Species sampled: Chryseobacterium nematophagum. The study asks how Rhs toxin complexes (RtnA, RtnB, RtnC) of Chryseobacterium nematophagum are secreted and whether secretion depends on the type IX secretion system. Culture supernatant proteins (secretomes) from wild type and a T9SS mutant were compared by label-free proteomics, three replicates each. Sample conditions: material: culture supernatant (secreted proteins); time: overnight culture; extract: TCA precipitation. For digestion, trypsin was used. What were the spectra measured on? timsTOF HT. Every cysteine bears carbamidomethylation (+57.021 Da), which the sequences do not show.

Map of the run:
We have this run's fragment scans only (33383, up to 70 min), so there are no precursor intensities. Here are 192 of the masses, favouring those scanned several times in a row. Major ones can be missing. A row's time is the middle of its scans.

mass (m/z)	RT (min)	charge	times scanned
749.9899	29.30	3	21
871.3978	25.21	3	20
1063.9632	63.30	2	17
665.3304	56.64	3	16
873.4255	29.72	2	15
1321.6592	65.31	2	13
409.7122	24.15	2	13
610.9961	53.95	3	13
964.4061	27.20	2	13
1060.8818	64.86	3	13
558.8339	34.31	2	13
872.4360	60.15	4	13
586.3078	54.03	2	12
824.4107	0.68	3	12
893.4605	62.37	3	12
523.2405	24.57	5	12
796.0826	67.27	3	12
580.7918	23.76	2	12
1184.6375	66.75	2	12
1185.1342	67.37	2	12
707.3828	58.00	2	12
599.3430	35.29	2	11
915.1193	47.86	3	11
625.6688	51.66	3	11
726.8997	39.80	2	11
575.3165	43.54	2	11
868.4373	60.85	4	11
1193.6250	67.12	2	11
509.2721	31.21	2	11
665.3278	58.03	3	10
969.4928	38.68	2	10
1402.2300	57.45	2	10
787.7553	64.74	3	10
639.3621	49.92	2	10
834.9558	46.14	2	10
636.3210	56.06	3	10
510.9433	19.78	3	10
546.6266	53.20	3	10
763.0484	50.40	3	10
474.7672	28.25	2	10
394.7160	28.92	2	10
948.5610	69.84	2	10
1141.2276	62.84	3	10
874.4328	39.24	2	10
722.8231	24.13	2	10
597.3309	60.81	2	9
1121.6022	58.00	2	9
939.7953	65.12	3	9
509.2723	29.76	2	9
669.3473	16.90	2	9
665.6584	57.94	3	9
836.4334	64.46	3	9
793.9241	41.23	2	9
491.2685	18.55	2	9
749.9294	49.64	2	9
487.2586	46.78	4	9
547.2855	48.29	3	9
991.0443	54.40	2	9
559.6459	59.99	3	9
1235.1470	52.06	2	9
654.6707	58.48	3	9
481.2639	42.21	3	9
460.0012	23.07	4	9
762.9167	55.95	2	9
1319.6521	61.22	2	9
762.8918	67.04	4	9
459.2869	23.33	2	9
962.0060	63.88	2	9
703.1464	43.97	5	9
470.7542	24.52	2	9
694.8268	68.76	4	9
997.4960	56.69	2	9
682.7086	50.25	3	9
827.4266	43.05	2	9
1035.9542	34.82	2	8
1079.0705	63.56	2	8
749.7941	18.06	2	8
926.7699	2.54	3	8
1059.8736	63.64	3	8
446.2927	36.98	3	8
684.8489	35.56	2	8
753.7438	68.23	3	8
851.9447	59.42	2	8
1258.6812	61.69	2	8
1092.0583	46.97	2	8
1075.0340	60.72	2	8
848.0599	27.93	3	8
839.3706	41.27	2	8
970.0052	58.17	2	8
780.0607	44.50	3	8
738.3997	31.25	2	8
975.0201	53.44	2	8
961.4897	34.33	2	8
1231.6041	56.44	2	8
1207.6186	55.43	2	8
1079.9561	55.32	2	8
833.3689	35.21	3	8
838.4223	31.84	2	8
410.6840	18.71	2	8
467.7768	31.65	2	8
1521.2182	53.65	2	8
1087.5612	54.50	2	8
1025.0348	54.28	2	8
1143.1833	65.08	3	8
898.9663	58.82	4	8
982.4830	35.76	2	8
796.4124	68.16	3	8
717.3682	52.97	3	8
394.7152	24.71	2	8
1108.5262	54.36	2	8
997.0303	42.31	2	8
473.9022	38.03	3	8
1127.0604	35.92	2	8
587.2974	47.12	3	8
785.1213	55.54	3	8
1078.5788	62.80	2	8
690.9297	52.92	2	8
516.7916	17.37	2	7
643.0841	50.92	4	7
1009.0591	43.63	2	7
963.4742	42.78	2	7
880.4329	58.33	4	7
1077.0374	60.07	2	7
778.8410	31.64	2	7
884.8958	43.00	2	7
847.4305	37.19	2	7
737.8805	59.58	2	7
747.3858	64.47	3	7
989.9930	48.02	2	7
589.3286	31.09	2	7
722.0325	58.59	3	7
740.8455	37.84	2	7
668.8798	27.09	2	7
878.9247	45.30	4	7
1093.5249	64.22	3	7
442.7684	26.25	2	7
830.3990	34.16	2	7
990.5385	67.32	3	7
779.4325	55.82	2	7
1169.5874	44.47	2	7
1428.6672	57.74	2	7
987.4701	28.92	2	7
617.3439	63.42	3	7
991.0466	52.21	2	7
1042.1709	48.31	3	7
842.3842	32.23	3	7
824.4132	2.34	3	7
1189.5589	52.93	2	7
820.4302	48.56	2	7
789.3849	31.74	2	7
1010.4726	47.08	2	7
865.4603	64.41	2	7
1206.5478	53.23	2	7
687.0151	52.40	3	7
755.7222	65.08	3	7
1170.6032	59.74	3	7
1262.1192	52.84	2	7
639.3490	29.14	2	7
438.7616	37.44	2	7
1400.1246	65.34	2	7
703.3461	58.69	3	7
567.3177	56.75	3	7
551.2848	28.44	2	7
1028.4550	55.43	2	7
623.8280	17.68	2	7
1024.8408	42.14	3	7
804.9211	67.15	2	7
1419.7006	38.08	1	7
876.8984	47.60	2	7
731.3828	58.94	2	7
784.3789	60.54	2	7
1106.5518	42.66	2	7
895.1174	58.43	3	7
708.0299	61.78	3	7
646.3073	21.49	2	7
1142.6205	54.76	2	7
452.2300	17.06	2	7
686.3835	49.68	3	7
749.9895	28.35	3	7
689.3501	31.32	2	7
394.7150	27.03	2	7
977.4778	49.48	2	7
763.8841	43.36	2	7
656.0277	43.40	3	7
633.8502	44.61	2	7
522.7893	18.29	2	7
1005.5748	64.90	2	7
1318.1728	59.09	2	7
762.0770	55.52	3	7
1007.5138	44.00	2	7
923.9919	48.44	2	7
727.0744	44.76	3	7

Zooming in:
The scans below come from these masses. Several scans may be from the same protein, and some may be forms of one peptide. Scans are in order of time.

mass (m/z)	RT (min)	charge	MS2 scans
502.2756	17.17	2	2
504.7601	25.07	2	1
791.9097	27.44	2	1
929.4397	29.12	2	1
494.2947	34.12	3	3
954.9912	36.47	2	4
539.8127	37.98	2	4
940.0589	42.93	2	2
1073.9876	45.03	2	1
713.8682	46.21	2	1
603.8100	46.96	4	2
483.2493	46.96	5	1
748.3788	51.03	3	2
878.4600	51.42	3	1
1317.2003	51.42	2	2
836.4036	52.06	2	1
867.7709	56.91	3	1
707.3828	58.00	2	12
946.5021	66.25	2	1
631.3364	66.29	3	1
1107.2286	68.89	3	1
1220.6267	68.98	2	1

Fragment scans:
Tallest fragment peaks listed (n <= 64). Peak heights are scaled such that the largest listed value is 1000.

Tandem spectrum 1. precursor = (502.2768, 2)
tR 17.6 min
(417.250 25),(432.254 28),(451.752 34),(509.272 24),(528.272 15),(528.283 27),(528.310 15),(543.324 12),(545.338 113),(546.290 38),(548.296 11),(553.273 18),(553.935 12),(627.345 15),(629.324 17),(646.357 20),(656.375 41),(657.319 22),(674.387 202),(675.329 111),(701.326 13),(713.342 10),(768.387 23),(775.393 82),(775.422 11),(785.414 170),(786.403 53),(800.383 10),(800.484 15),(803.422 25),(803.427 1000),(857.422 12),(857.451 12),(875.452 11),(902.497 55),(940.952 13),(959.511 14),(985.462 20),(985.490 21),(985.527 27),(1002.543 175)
Peptide: TVEEIREK
How sure: 99%
Could also be: none
Annotation: y6 at 803.427, y5 at 674.387, y6-H2O at 785.414, y4 at 545.338, y7 at 902.497, y6-NH3 at 786.403, y5-H2O at 656.375, y7 2+ at 451.752, y3 at 432.254, internal EEIR at 528.283, y4-NH3 at 528.310, b7 at 857.451

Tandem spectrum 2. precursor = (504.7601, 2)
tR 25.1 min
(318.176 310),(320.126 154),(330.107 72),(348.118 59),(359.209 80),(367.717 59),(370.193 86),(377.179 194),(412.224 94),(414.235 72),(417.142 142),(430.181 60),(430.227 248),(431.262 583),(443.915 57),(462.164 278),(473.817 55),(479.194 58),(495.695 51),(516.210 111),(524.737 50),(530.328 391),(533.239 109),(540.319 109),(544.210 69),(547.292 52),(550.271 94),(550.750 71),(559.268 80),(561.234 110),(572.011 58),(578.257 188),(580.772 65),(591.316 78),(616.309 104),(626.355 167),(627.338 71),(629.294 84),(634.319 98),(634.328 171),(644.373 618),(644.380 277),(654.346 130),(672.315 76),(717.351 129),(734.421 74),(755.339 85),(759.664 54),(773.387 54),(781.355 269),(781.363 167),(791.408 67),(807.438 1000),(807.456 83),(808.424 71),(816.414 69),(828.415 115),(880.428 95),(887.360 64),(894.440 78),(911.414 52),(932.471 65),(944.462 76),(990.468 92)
Peptide: SNYNVLGNK
How sure: 99%
Could also be: none
Annotation: y7 at 807.438, y6 at 644.373, y4 at 431.262, y5 at 530.328, y3 at 318.176, b4-NH3 at 462.164, internal YNV at 377.179, b5 at 578.257, b5-NH3 at 561.234, y4-NH3 at 414.235, b3-NH3 at 348.118, b4 at 479.194

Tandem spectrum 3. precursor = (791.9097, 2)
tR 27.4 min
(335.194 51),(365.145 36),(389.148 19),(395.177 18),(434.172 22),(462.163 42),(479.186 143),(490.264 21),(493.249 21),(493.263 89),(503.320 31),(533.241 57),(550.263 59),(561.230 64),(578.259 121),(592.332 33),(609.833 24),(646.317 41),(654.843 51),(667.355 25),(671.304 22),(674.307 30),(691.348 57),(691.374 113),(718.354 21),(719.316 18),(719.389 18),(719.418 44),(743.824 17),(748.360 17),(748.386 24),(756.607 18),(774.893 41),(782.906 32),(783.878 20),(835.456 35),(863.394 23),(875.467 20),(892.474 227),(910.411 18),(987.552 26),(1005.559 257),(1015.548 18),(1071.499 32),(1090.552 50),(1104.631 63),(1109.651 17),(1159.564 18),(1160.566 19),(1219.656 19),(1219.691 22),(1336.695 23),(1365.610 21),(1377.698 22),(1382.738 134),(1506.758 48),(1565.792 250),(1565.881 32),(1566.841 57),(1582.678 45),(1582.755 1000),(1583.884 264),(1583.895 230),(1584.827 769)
Relative to scan 2, this peptide measures about 574.30 Da heavier. Recurring here: that scan's b4 and b5. Shifted by that mass: that scan's y3 to 892.474 (y9 here), y4 to 1005.559 (y10 here), y5 to 1104.631 (y11 here).
Peptide: SNYNVLGN[+0.9840]KVSASTK
How sure: 99%
Could also be: none
Annotation: y10 at 1005.559, y9 at 892.474, b4 at 479.186, b5 at 578.259, y13 2+ at 691.374, y5 at 493.263, b5-NH3 at 561.230, y11 at 1104.631, a5 at 550.263, b6 at 691.348, y3 at 335.194, b10 at 1090.552, b4-NH3 at 462.163, b3 at 365.145, y8 at 835.456, y6 at 592.332, prec-H2O 2+ at 782.906, b6-NH3 at 674.307, y10-H2O at 987.552, y12 2+ at 609.833, y14 2+ at 748.386, b8 at 863.394, internal YNVL at 490.264, b11-NH3 at 1160.566, b11-H2O at 1159.564, b7 at 748.360

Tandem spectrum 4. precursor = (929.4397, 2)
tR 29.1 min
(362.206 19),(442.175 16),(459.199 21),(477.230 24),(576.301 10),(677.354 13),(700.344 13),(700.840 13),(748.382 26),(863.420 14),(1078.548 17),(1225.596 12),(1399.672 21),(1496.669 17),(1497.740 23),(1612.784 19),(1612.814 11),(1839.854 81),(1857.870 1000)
Peptide: GGMNVSSFSKDATVDSQK
How sure: 99%
Could also be: none
Annotation: prec at 1857.870, y7 at 748.382, y4 at 477.230, y13 at 1399.672, b5 at 459.199, y3 at 362.206, y15 at 1612.784, y10 at 1078.548, b15 at 1496.669, b5-NH3 at 442.175, y8 at 863.420, y13 2+ iso1 at 700.840, y6 at 677.354, y13 2+ at 700.344, y11 at 1225.596, y5 at 576.301

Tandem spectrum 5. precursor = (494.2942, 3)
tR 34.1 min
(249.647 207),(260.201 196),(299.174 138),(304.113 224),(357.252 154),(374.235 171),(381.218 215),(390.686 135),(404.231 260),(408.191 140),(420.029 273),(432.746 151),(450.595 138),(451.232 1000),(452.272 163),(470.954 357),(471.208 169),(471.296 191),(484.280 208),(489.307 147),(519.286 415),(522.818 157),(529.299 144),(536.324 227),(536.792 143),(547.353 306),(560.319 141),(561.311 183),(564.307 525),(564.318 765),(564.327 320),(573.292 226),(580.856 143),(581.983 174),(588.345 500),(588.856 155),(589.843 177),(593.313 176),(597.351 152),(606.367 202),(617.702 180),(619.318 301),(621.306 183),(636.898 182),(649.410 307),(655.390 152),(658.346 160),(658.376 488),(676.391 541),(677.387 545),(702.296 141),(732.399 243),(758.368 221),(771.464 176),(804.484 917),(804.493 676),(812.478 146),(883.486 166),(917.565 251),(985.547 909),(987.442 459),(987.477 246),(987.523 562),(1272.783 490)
Peptide: AHLEIIKESSLLK
How sure: 99%
Could also be: none
Annotation: b4 at 451.232, y7 at 804.484, b5 at 564.318, b6 at 677.387, y6 at 676.391, y11 at 1272.783, y6-H2O at 658.376, a6 at 649.410, y5 at 547.353, y8 at 917.565, a5 at 536.324, internal ESS at 304.113, y2 at 260.201, y11 2+ at 636.898

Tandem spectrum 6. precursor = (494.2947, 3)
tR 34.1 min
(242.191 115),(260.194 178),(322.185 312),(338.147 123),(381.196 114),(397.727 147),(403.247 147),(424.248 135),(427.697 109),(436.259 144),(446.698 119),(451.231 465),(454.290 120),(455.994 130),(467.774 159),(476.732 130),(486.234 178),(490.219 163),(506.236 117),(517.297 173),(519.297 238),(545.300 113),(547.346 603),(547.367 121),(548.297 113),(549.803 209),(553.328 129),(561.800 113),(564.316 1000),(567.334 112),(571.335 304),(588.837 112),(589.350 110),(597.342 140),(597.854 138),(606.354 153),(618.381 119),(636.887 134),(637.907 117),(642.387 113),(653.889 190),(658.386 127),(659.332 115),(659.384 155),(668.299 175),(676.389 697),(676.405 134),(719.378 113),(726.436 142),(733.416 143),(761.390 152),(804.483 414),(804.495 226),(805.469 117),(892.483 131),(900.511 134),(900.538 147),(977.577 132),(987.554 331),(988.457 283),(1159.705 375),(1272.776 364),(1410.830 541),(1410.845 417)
Same precursor as scan 5 and at about the same time. Recurring here: that scan's b4, b5, y2, y5, y6, y7, y11 and y11 2+.
Peptide: AHLEIIKESSLLK
How sure: 99%
Could also be: none
Annotation: b5 at 564.316, y6 at 676.389, y5 at 547.346, b4 at 451.231, y7 at 804.483, y10 at 1159.705, y11 at 1272.776, b3 at 322.185, y10-H2O 2+ at 571.335, y2 at 260.194, b8 2+ at 467.774, b6-H2O at 659.384, b7 2+ at 403.247, y8-NH3 at 900.538, y11 2+ at 636.887, y6-H2O at 658.386

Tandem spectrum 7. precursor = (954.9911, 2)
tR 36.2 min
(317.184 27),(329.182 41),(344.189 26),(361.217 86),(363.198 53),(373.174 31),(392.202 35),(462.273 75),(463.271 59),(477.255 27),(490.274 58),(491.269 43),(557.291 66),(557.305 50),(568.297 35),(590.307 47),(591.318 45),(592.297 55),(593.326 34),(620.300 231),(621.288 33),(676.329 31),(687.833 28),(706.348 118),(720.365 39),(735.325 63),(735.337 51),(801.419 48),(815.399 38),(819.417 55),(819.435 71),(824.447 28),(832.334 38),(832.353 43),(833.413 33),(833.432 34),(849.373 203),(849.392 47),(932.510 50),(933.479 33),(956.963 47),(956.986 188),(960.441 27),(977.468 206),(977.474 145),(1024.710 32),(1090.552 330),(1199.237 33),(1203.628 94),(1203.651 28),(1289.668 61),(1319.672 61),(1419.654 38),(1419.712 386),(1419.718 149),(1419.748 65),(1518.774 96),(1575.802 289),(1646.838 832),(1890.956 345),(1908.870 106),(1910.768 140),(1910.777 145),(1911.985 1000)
Peptide: YVAGVTDIIKNN[+0.9840]SGDSVR
How sure: 98%
Could also be: none
Annotation: y16 at 1646.838, y13 at 1419.712, y10 at 1090.552, y15 at 1575.802, y6 at 620.300, y9 at 977.468, y8 at 849.373, b7 at 706.348, y14 at 1518.774, y11 at 1203.628, y3 at 361.217, a5 at 462.273, y7 at 735.325, b12 at 1289.668, b5 at 490.274, b8 at 819.417, b9 at 932.510, b8-H2O at 801.419, b6 at 591.318, internal AGVT at 329.182, y8-NH3 at 832.334, y16-NH3 2+ at 815.399, y11-H2O 2+ at 593.326, internal GVTD at 373.174, y9-NH3 at 960.441, y3-NH3 at 344.189

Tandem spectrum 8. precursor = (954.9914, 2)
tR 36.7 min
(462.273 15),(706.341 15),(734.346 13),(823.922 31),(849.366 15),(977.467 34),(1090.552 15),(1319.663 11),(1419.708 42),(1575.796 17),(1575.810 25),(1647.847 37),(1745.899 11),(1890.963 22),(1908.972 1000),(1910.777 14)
Same precursor as scan 7 and at about the same time. A modification may sit on another residue here, which would move the fragments between the two sites. The peaks in common include that scan's b7, y8, y9, y10, y13 and y15.
Peptide: YVAGVTDIIKN[+0.9840]NSGDSVR
How sure: 85%
Could also be: none
Annotation: prec at 1908.972, y13 at 1419.708, y9 at 977.467, y16 2+ at 823.922, y15 at 1575.796, y10 at 1090.552, b7 at 706.341, y8 at 849.366, y7 at 734.346, y17 at 1745.899

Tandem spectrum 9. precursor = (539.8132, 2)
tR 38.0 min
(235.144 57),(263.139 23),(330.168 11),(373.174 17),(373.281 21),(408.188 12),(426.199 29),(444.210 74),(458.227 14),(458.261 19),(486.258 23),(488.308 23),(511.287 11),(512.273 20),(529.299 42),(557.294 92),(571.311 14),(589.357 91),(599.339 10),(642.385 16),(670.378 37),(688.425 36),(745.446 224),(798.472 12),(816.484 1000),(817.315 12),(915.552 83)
Relative to scan 7, the neutral mass is about 830.36 Da lighter. Moved by the same mass: that scan's y11 to 373.281 (y3 here), y13 to 589.357 (y5 here), y14 to 688.425 (y6 here), y15 to 745.446 (y7 here), y16 to 816.484 (y8 here).
Peptide: YVAGVTDIIK
How sure: 99%
Could also be: none
Annotation: y8 at 816.484, y7 at 745.446, y5 at 589.357, y9 at 915.552, a2 at 235.144, y6 at 688.425, b2 at 263.139, y4 at 488.308, y3 at 373.281, internal GVTD at 373.174, y8-H2O at 798.472, internal TDI at 330.168

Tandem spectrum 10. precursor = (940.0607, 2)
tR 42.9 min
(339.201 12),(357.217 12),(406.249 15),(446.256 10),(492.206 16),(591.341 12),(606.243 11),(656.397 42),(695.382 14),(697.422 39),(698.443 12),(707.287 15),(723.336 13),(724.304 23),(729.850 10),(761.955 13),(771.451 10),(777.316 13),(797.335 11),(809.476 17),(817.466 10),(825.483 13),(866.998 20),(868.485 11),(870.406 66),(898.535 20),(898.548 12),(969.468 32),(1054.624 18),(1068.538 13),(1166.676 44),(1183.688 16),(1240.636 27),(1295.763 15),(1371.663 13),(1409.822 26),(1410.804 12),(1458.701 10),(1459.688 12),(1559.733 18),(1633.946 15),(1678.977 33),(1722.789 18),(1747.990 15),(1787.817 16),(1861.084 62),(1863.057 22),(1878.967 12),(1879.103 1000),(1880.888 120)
Peptide: LSGVINIQGVKNPIEVAK
How sure: 90%
Could also be: none
Annotation: prec at 1879.103, y6 at 656.397, b7 at 697.422, y16 at 1678.977, y13 at 1409.822, b17 2+ at 866.998, y8 at 898.535, y10 at 1054.624, y17-H2O at 1747.990, y12 at 1295.763, b8 at 825.483, y14 2+ at 761.955, b4-H2O at 339.201, b4 at 357.217, y4 at 446.256
Probable co-eluting peptide: ASYTSMTAVVFSDDMKK [z=2] - y3 at 406.249, y6 at 723.336, y7 at 870.406, y8 at 969.468, y9 at 1068.538, y12 at 1371.663, y13 at 1458.701, y14 at 1559.733

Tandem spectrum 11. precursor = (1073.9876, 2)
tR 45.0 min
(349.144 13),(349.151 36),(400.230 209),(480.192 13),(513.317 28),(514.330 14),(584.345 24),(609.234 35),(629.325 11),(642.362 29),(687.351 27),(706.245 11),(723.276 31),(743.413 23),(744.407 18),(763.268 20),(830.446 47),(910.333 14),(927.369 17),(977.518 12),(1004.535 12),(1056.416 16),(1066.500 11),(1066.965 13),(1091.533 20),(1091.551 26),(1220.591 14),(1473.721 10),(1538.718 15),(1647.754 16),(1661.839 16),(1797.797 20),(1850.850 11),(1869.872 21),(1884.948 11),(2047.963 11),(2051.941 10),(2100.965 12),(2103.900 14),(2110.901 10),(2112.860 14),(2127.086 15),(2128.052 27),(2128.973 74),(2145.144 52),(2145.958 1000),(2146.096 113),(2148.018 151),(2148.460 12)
Peptide: NYAMENGFENFSTEIPQR
How sure: 99%
Could also be: none
Annotation: y3 at 400.230, y7 at 830.446, b3 at 349.151, b5 at 609.234, b6 at 723.276, y5 at 642.362, y4 at 513.317, y9 at 1091.551, y6 at 743.413, y16 at 1869.872, b7-NH3 at 763.268, b8 at 927.369, b9 at 1056.416, y13 at 1538.718, y10 at 1220.591, b8-NH3 at 910.333, b4 at 480.192, y8 at 977.518, b6-NH3 at 706.245

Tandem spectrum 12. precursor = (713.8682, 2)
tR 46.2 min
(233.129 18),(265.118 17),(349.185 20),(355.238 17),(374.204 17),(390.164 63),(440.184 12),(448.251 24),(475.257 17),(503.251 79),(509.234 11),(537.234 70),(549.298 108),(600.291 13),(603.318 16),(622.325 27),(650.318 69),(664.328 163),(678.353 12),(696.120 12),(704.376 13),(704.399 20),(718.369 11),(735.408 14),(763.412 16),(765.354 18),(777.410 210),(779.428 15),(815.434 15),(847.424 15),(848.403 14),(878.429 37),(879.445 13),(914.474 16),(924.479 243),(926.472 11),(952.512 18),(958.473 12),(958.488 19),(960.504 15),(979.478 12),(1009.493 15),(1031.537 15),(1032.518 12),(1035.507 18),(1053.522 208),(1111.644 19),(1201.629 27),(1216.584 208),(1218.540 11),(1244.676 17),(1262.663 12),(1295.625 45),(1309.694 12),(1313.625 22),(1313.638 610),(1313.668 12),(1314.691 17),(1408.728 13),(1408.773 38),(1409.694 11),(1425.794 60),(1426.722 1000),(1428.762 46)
Peptide: LPYEFLDTVSSR
How sure: 99%
Could also be: none
Annotation: prec at 1426.722, y11 at 1313.638, y8 at 924.479, y7 at 777.410, y10 at 1216.584, y9 at 1053.522, y6 at 664.328, y5 at 549.298, b4 at 503.251, internal PYEF at 537.234, b5 at 650.318, internal PYE at 390.164, y11-H2O at 1295.625, b7 at 878.429, a5 at 622.325, y4 at 448.251, y3 at 349.185, y9-H2O at 1035.507, b3 at 374.204, a4 at 475.257, internal YEF at 440.184, b8 at 979.478

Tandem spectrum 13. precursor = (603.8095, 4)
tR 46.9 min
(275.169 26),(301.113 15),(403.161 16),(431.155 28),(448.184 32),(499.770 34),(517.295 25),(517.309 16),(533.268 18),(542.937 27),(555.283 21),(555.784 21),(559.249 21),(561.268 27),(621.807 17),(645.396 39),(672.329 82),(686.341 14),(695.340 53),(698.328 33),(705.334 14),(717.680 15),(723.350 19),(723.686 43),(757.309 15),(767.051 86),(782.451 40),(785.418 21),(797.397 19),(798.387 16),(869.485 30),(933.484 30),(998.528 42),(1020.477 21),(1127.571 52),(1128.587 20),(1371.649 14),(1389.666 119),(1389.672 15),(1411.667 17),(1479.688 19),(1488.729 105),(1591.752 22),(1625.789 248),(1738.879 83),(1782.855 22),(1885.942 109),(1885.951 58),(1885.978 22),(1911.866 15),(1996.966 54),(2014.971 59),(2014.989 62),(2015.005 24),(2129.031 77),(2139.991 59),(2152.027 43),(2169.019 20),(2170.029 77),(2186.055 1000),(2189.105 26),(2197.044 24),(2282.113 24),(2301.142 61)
Peptide: IIGNEFIHVFDEESHKIEGAK
How sure: 99%
Could also be: none
Annotation: y19 at 2186.055, y14 at 1625.789, y12 at 1389.666, y16 at 1885.942, y13 at 1488.729, y20 3+ at 767.051, y15 at 1738.879, y17 3+ at 672.329, y18 at 2129.031, y17 at 2014.989, y17-H2O at 1996.966, y12 2+ at 695.340, y10 at 1127.571, y9 at 998.528, y7 at 782.451, y6 at 645.396, y9 2+ at 499.770, internal GNEF at 448.184, y8 at 869.485, y3 at 275.169, y5 at 517.295, y20-NH3 at 2282.113, y10-NH3 2+ at 555.784, y10-H2O 2+ at 555.283, y19-NH3 at 2169.019, y11 2+ at 621.807, internal GNE at 301.113, y12-H2O 2+ at 686.341, y12-H2O at 1371.649

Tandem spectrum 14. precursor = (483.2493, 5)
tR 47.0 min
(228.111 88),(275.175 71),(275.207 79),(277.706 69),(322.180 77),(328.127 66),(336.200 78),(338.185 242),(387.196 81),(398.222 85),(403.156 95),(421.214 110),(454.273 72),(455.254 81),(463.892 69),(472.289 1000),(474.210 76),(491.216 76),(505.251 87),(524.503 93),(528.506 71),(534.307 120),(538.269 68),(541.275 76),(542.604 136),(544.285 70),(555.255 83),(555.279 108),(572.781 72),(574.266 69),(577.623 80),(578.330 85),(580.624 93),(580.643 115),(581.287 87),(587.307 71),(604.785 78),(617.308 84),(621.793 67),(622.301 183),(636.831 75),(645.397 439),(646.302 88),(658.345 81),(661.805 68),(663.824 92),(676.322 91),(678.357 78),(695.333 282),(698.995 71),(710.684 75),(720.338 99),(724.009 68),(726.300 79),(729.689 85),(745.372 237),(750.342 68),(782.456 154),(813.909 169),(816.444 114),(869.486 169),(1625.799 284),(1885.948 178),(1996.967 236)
The same neutral mass as scan 13, at another charge and at about the same time. The peaks in common include that scan's y3, y6, y7, y8, y11 2+, y12 2+, y14 and y16.
Peptide: IIGNEFIHVFDEESHKIEGAK
How sure: 90%
Could also be: none
Annotation: y6 at 645.397, y14 at 1625.799, y12 2+ at 695.333, y17-H2O at 1996.967, y16 at 1885.948, y8 at 869.486, y7 at 782.456, y14 3+ at 542.604, y10-H2O 2+ at 555.279, internal FIH at 398.222, internal VFDE at 491.216, y3 at 275.175, y12 3+ at 463.892, y11 2+ at 621.793

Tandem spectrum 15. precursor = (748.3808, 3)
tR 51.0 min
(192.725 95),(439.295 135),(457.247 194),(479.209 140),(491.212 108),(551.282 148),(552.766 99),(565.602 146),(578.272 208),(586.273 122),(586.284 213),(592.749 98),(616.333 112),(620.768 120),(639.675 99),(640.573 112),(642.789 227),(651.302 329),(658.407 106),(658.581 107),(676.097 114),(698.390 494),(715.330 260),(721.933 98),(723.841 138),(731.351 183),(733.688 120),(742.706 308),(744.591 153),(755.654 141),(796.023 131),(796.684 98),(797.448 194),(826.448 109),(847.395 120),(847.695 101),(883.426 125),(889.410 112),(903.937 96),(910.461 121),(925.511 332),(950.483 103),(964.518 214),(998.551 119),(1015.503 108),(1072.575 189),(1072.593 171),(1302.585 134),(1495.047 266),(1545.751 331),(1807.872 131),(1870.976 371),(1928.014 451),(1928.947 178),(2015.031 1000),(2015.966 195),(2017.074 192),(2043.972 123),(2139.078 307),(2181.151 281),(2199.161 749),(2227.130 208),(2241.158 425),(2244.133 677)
Peptide: NNSGDSVRNNLFQVGLAYKF
How sure: 90%
Could also be: none
Annotation: y18 at 2015.031, y6 at 698.390, y17 at 1928.014, y16 at 1870.976, y8 at 925.511, b14 at 1545.751, b12-NH3 2+ at 651.302, prec-NH3 3+ at 742.706, b13-NH3 2+ at 715.330, y17 2+ at 964.518, y3 at 457.247, y7 at 797.448, y9 at 1072.575, b13 2+ at 723.841, b11 2+ at 586.273, y14-NH3 2+ at 826.448

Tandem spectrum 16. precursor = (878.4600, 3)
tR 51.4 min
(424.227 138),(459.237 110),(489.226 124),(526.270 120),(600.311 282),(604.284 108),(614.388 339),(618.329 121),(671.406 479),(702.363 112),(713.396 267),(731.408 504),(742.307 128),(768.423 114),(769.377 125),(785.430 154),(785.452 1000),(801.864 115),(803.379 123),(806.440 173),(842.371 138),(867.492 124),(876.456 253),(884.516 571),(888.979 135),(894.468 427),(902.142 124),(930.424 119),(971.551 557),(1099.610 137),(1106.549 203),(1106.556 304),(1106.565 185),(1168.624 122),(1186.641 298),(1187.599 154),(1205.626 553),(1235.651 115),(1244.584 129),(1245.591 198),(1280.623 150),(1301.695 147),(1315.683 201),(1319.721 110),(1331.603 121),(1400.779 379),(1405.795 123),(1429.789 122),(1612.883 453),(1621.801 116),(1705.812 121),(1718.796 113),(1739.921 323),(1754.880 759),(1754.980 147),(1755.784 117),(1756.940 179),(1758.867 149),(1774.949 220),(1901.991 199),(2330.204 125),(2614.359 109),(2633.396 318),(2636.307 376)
Peptide: FLAQGTIYPDVIESQSVNGPSAVIK
How sure: 90%
Could also be: none
Annotation: y8 at 785.452, y9 at 884.516, y10 at 971.551, b11 at 1205.626, b7 at 731.408, y7 at 671.406, b8 at 894.468, y6 at 614.388, y17 at 1739.921, prec at 2633.396, y12 at 1186.641, b6-H2O at 600.311, b7-H2O at 713.396, b8-H2O at 876.456, b10 at 1106.549, y13 at 1315.683, b11-H2O at 1187.599, y11 at 1099.610, y9-NH3 at 867.492, y12-H2O at 1168.624, b6 at 618.329, y8-NH3 at 768.423

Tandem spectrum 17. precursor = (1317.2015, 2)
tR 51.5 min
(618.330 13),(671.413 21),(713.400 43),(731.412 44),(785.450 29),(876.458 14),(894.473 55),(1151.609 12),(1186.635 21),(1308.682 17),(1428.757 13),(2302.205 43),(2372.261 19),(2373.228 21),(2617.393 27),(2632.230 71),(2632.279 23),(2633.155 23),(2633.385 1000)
The same neutral mass as scan 16, at another charge and at about the same time. Shared peaks include that scan's b6, b7, b8, y7, y8 and y12.
Peptide: FLAQGTIYPDVIESQSVNGPSAVIK
How sure: 90%
Could also be: none
Annotation: prec at 2633.385, b8 at 894.473, b7 at 731.412, b7-H2O at 713.400, y22 at 2302.205, y8 at 785.450, y23 at 2373.228, y12 at 1186.635, y7 at 671.413, prec-NH3 2+ at 1308.682, b8-H2O at 876.458, y14 at 1428.757, b6 at 618.330, y22 2+ at 1151.609

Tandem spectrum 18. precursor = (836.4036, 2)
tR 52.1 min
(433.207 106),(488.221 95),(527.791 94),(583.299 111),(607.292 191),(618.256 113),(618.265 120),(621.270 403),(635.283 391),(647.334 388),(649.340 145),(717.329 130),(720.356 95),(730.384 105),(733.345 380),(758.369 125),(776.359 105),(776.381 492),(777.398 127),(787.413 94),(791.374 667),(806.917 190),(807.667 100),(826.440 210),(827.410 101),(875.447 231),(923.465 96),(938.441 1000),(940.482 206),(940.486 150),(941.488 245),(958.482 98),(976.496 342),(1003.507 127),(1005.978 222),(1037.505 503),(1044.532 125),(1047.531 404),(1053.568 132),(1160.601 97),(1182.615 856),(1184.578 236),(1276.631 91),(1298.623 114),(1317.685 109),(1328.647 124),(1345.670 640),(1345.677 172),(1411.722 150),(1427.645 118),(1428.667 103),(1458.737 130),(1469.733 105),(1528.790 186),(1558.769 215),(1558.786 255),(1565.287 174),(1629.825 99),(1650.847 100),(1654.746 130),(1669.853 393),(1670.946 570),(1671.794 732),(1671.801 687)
Peptide: MLENFVFGICNAEK
How sure: 99%
Could also be: none
Annotation: b8 at 938.441, prec at 1671.794, y7 at 791.374, y9 at 1037.505, y5 at 621.270, b5 at 635.283, y10 at 1184.578, a5 at 607.292, b6-NH3 at 717.329, y12 at 1427.645, y11 at 1298.623, b5-NH3 at 618.256, b4 at 488.221
Probable co-eluting peptide: IADRIEQNLEYLATVETIDNGK [z=3] - y4 at 433.207, y6 at 647.334, y7 at 776.381, b7 at 826.440, y8 at 875.447, b8 at 940.486, y9 at 976.496, y10 at 1047.531, b9 at 1053.568, b10 at 1182.615, b11 at 1345.677

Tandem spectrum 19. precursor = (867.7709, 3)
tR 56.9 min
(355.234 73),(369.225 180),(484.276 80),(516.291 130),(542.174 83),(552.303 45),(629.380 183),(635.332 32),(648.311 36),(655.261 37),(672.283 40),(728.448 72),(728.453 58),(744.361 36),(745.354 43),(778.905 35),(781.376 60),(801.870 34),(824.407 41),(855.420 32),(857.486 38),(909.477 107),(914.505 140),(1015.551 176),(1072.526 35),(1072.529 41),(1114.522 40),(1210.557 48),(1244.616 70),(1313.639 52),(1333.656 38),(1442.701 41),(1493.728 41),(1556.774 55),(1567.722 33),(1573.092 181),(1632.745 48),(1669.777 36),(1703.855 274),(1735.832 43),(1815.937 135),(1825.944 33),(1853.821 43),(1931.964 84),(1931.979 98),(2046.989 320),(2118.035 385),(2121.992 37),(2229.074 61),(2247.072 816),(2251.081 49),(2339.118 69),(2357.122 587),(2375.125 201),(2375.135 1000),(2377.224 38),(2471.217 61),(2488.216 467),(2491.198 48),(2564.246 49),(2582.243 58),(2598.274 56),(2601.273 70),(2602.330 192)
Peptide: ILQEADDIFIEELYKNDLYEK
How sure: 99%
Could also be: none
Annotation: y18 at 2247.072, y19-H2O at 2357.122, y20 at 2488.216, y17 at 2118.035, y16 at 2046.989, y13 at 1703.855, y19 at 2375.125, y7 at 909.477, y15 at 1931.964, b4 at 484.276, b3 at 355.234, y20 2+ at 1244.616, y18-H2O at 2229.074, y20-NH3 at 2471.217, y6 at 781.376, y12 at 1556.774, y4 at 552.303, y8 at 1072.529, y12 2+ at 778.905

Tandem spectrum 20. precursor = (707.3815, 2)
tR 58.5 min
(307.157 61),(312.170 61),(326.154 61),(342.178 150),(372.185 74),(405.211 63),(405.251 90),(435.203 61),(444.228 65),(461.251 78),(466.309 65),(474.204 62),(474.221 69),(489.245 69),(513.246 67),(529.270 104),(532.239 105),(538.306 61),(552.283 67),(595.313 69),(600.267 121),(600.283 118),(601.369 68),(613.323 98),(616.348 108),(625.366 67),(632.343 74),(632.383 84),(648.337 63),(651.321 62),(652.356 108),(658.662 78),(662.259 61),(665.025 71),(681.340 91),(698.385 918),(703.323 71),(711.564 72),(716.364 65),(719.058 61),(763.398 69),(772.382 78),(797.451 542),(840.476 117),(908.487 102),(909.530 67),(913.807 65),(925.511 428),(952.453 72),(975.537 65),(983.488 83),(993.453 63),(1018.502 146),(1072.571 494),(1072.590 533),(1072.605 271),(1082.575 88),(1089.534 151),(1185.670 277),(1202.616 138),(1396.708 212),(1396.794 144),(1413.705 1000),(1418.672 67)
Relative to scan 15, this peptide measures about 829.37 Da lighter. Recurring here: scan 15's y6, y7, y8 and y9. Shifted by that mass: that scan's b14 to 716.364 (b6 here), y18 to 1185.670 (y10 here).
Peptide: NNLFQVGLAYKF
How sure: 90%
Could also be: none
Annotation: y6 at 698.385, y7 at 797.451, y9 at 1072.590, y8 at 925.511, y10 at 1185.670, b3 at 342.178, b5-NH3 at 600.283, y8-NH3 at 908.487, a4 at 461.251, b4 at 489.245, b6 at 716.364, internal GLAY at 405.211

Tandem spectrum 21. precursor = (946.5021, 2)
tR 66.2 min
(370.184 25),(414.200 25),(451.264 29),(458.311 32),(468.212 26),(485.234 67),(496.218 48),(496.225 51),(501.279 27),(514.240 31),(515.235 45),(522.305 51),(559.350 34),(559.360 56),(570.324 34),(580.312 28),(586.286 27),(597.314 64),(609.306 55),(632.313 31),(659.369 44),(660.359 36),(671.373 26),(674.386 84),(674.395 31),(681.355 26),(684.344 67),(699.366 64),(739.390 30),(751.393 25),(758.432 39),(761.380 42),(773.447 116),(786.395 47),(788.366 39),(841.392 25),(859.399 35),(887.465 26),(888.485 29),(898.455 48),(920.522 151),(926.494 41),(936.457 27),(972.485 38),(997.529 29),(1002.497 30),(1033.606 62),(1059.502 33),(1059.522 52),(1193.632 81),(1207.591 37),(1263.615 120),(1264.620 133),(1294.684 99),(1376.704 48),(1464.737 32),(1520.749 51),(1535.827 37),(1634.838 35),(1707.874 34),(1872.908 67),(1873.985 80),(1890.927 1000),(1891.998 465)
Peptide: AIGDQLTCIFVDTGLLR
How sure: 99%
Could also be: none
Annotation: prec at 1891.998, y8 at 920.522, y7 at 773.447, y11 at 1294.684, y6 at 674.386, y10 at 1193.632, b5 at 485.234, y10 2+ at 597.314, b7 at 699.366, y9 at 1033.606, y5 at 559.360, b9 at 972.485, y13 at 1535.827, b8 at 859.399, y15 at 1707.874, y4 at 458.311, b6-H2O at 580.312, b7-H2O at 681.355, b5-NH3 at 468.212, a7 at 671.373, b8-H2O at 841.392, internal IGDQ at 414.200

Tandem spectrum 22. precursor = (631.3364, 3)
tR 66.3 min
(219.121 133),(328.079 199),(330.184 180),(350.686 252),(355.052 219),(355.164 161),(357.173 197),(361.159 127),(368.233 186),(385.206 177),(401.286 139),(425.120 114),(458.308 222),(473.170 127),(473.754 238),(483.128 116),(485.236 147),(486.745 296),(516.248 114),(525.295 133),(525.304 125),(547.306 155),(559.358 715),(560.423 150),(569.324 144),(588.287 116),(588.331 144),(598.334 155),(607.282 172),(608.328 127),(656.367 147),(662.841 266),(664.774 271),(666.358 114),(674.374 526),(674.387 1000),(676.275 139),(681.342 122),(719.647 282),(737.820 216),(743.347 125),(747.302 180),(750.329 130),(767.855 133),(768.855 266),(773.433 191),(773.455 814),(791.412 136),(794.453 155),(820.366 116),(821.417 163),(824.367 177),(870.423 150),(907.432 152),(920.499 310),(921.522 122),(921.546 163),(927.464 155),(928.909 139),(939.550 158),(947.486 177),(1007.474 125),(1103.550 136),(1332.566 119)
Same neutral mass as scan 21, in a different charge state and at about the same time. The peaks in common include that scan's b5, y4, y5, y6 and y7.
Peptide: AIGDQLTCIFVDTGLLR
How sure: 90%
Could also be: none
Annotation: y6 at 674.387, y7 at 773.455, y5 at 559.358, y4 at 458.308, b4 at 357.173, b5 at 485.236, y6-H2O at 656.367, y3 at 401.286

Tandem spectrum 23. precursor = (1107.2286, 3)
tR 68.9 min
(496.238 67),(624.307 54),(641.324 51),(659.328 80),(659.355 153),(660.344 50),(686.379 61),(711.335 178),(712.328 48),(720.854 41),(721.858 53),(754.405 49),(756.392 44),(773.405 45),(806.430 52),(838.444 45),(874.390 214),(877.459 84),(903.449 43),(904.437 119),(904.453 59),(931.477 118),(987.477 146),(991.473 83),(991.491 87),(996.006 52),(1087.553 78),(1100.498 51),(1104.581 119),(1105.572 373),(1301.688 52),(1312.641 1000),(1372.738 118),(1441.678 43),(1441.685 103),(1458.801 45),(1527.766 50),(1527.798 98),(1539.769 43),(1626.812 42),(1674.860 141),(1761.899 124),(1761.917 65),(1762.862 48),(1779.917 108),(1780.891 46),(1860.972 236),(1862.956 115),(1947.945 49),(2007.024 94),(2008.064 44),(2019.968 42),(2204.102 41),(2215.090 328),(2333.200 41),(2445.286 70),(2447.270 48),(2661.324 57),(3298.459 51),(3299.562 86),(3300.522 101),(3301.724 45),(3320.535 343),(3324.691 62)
Peptide: IGFNAGVFANIPVASSFSVQPEVLYSQYGEK picked at isotope +1
How sure: 90%
Could also be: none
Annotation: y11 at 1312.641, y20 at 2215.090, b19-H2O at 1860.972, y7 at 874.390, y6 at 711.335, b7 at 659.355, y8 at 987.477, b17-H2O at 1674.860, b18-H2O at 1761.899, b11 at 1104.581, b18 at 1779.917, b16-H2O at 1527.798, b20 at 2007.024, b10 at 991.491, b9 at 877.459, b11-NH3 at 1087.553, b24 at 2445.286, y4 at 496.238, y5 at 624.307, b8 at 806.430, y17 at 1947.945, y12-NH3 2+ at 712.328, b18-NH3 at 1762.862, b15 at 1458.801, y13 at 1539.769, y14 at 1626.812, y12 2+ at 720.854

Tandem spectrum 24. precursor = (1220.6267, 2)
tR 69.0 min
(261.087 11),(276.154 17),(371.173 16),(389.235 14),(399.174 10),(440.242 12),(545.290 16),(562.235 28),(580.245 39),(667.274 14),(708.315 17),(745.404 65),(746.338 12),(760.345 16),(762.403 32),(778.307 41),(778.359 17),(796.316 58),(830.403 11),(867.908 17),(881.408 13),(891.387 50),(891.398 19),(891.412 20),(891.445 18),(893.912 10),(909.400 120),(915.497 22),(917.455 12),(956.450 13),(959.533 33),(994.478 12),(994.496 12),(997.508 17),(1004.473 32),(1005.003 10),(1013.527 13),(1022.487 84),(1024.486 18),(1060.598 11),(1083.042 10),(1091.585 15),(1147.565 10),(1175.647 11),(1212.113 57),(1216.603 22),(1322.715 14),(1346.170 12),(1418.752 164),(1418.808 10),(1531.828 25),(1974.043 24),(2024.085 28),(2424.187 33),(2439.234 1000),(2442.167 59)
Peptide: EMGVYSEILPFNTTIQDILEK
How sure: 99%
Could also be: none
Annotation: y12 at 1418.752, b8 at 909.400, b9 at 1022.487, y6 at 745.404, b7 at 796.316, prec-NH3 2+ at 1212.113, b8-H2O at 891.387, b7-H2O at 778.307, b5 at 580.245, y8 at 959.533, b9-H2O at 1004.473, b5-H2O at 562.235, y17 at 2024.085, y13 at 1531.828, y2 at 276.154, b6 at 667.274, y3 at 389.235, a8 at 881.408, y9 at 1060.598, b2 at 261.087, b4-H2O at 399.174, y20-NH3 2+ at 1147.565

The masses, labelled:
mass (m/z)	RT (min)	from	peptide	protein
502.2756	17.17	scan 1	TVEEIREK	guaA
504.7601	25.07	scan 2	SNYNVLGNK	PorT family protein (A0A3M7LDX3)
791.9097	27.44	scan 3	SNYNVLGN[+0.9840]KVSASTK	PorT family protein (A0A3M7LDX3)
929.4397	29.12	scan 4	GGMNVSSFSKDATVDSQK	PorT family protein (A0A3M7LDX3)
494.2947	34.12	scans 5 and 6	AHLEIIKESSLLK	guaA
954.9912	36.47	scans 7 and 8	YVAGVTDIIKNN[+0.9840]SGDSVR	PorT family protein (A0A3M7LDX3)
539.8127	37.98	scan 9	YVAGVTDIIK	PorT family protein (A0A3M7LDX3)
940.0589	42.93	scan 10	LSGVINIQGVKNPIEVAK	Isoaspartyl peptidase (A0A3M7L8L9)
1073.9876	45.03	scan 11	NYAMENGFENFSTEIPQR	Isoaspartyl peptidase (A0A3M7L8L9)
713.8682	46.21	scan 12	LPYEFLDTVSSR	guaA
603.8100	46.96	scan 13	IIGNEFIHVFDEESHKIEGAK	guaA
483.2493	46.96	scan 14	IIGNEFIHVFDEESHKIEGAK	guaA
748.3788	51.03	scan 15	NNSGDSVRNNLFQVGLAYKF	PorT family protein (A0A3M7LDX3)
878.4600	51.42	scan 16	FLAQGTIYPDVIESQSVNGPSAVIK	guaA
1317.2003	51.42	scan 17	FLAQGTIYPDVIESQSVNGPSAVIK	guaA
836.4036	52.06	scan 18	MLENFVFGICNAEK	guaA
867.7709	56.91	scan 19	ILQEADDIFIEELYKNDLYEK	guaA
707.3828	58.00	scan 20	NNLFQVGLAYKF	PorT family protein (A0A3M7LDX3)
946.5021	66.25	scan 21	AIGDQLTCIFVDTGLLR	guaA
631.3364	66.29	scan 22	AIGDQLTCIFVDTGLLR	guaA
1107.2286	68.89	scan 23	IGFNAGVFANIPVASSFSVQPEVLYSQYGEK picked at isotope +1	PorT family protein (A0A3M7LDX3)
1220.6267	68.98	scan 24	EMGVYSEILPFNTTIQDILEK	guaA

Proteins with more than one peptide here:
- Scans 1, 5, 6, 12, 13, 14, 16, 17, 18, 19, 21, 22 and 24: 9 peptides of GMP synthase [glutamine-hydrolyzing] (guaA, A0A3M7LCH9). These scans cover residues 24-44, 106-118, 178-191, 202-209, 235-251, 295-340, 407-427 and 472-483 of its 509 residues.
- Scans 2, 3, 4, 7, 8, 9, 15, 20 and 23: 8 peptides of PorT family protein (D1632_11100, A0A3M7LDX3). These scans cover residues 37-54, 57-102 and 181-210 of its 210 residues.
- Scans 10 and 11: 2 peptides of Isoaspartyl peptidase (D1632_12060, A0A3M7L8L9). These scans cover residues 88-105 and 122-139 of its 280 residues.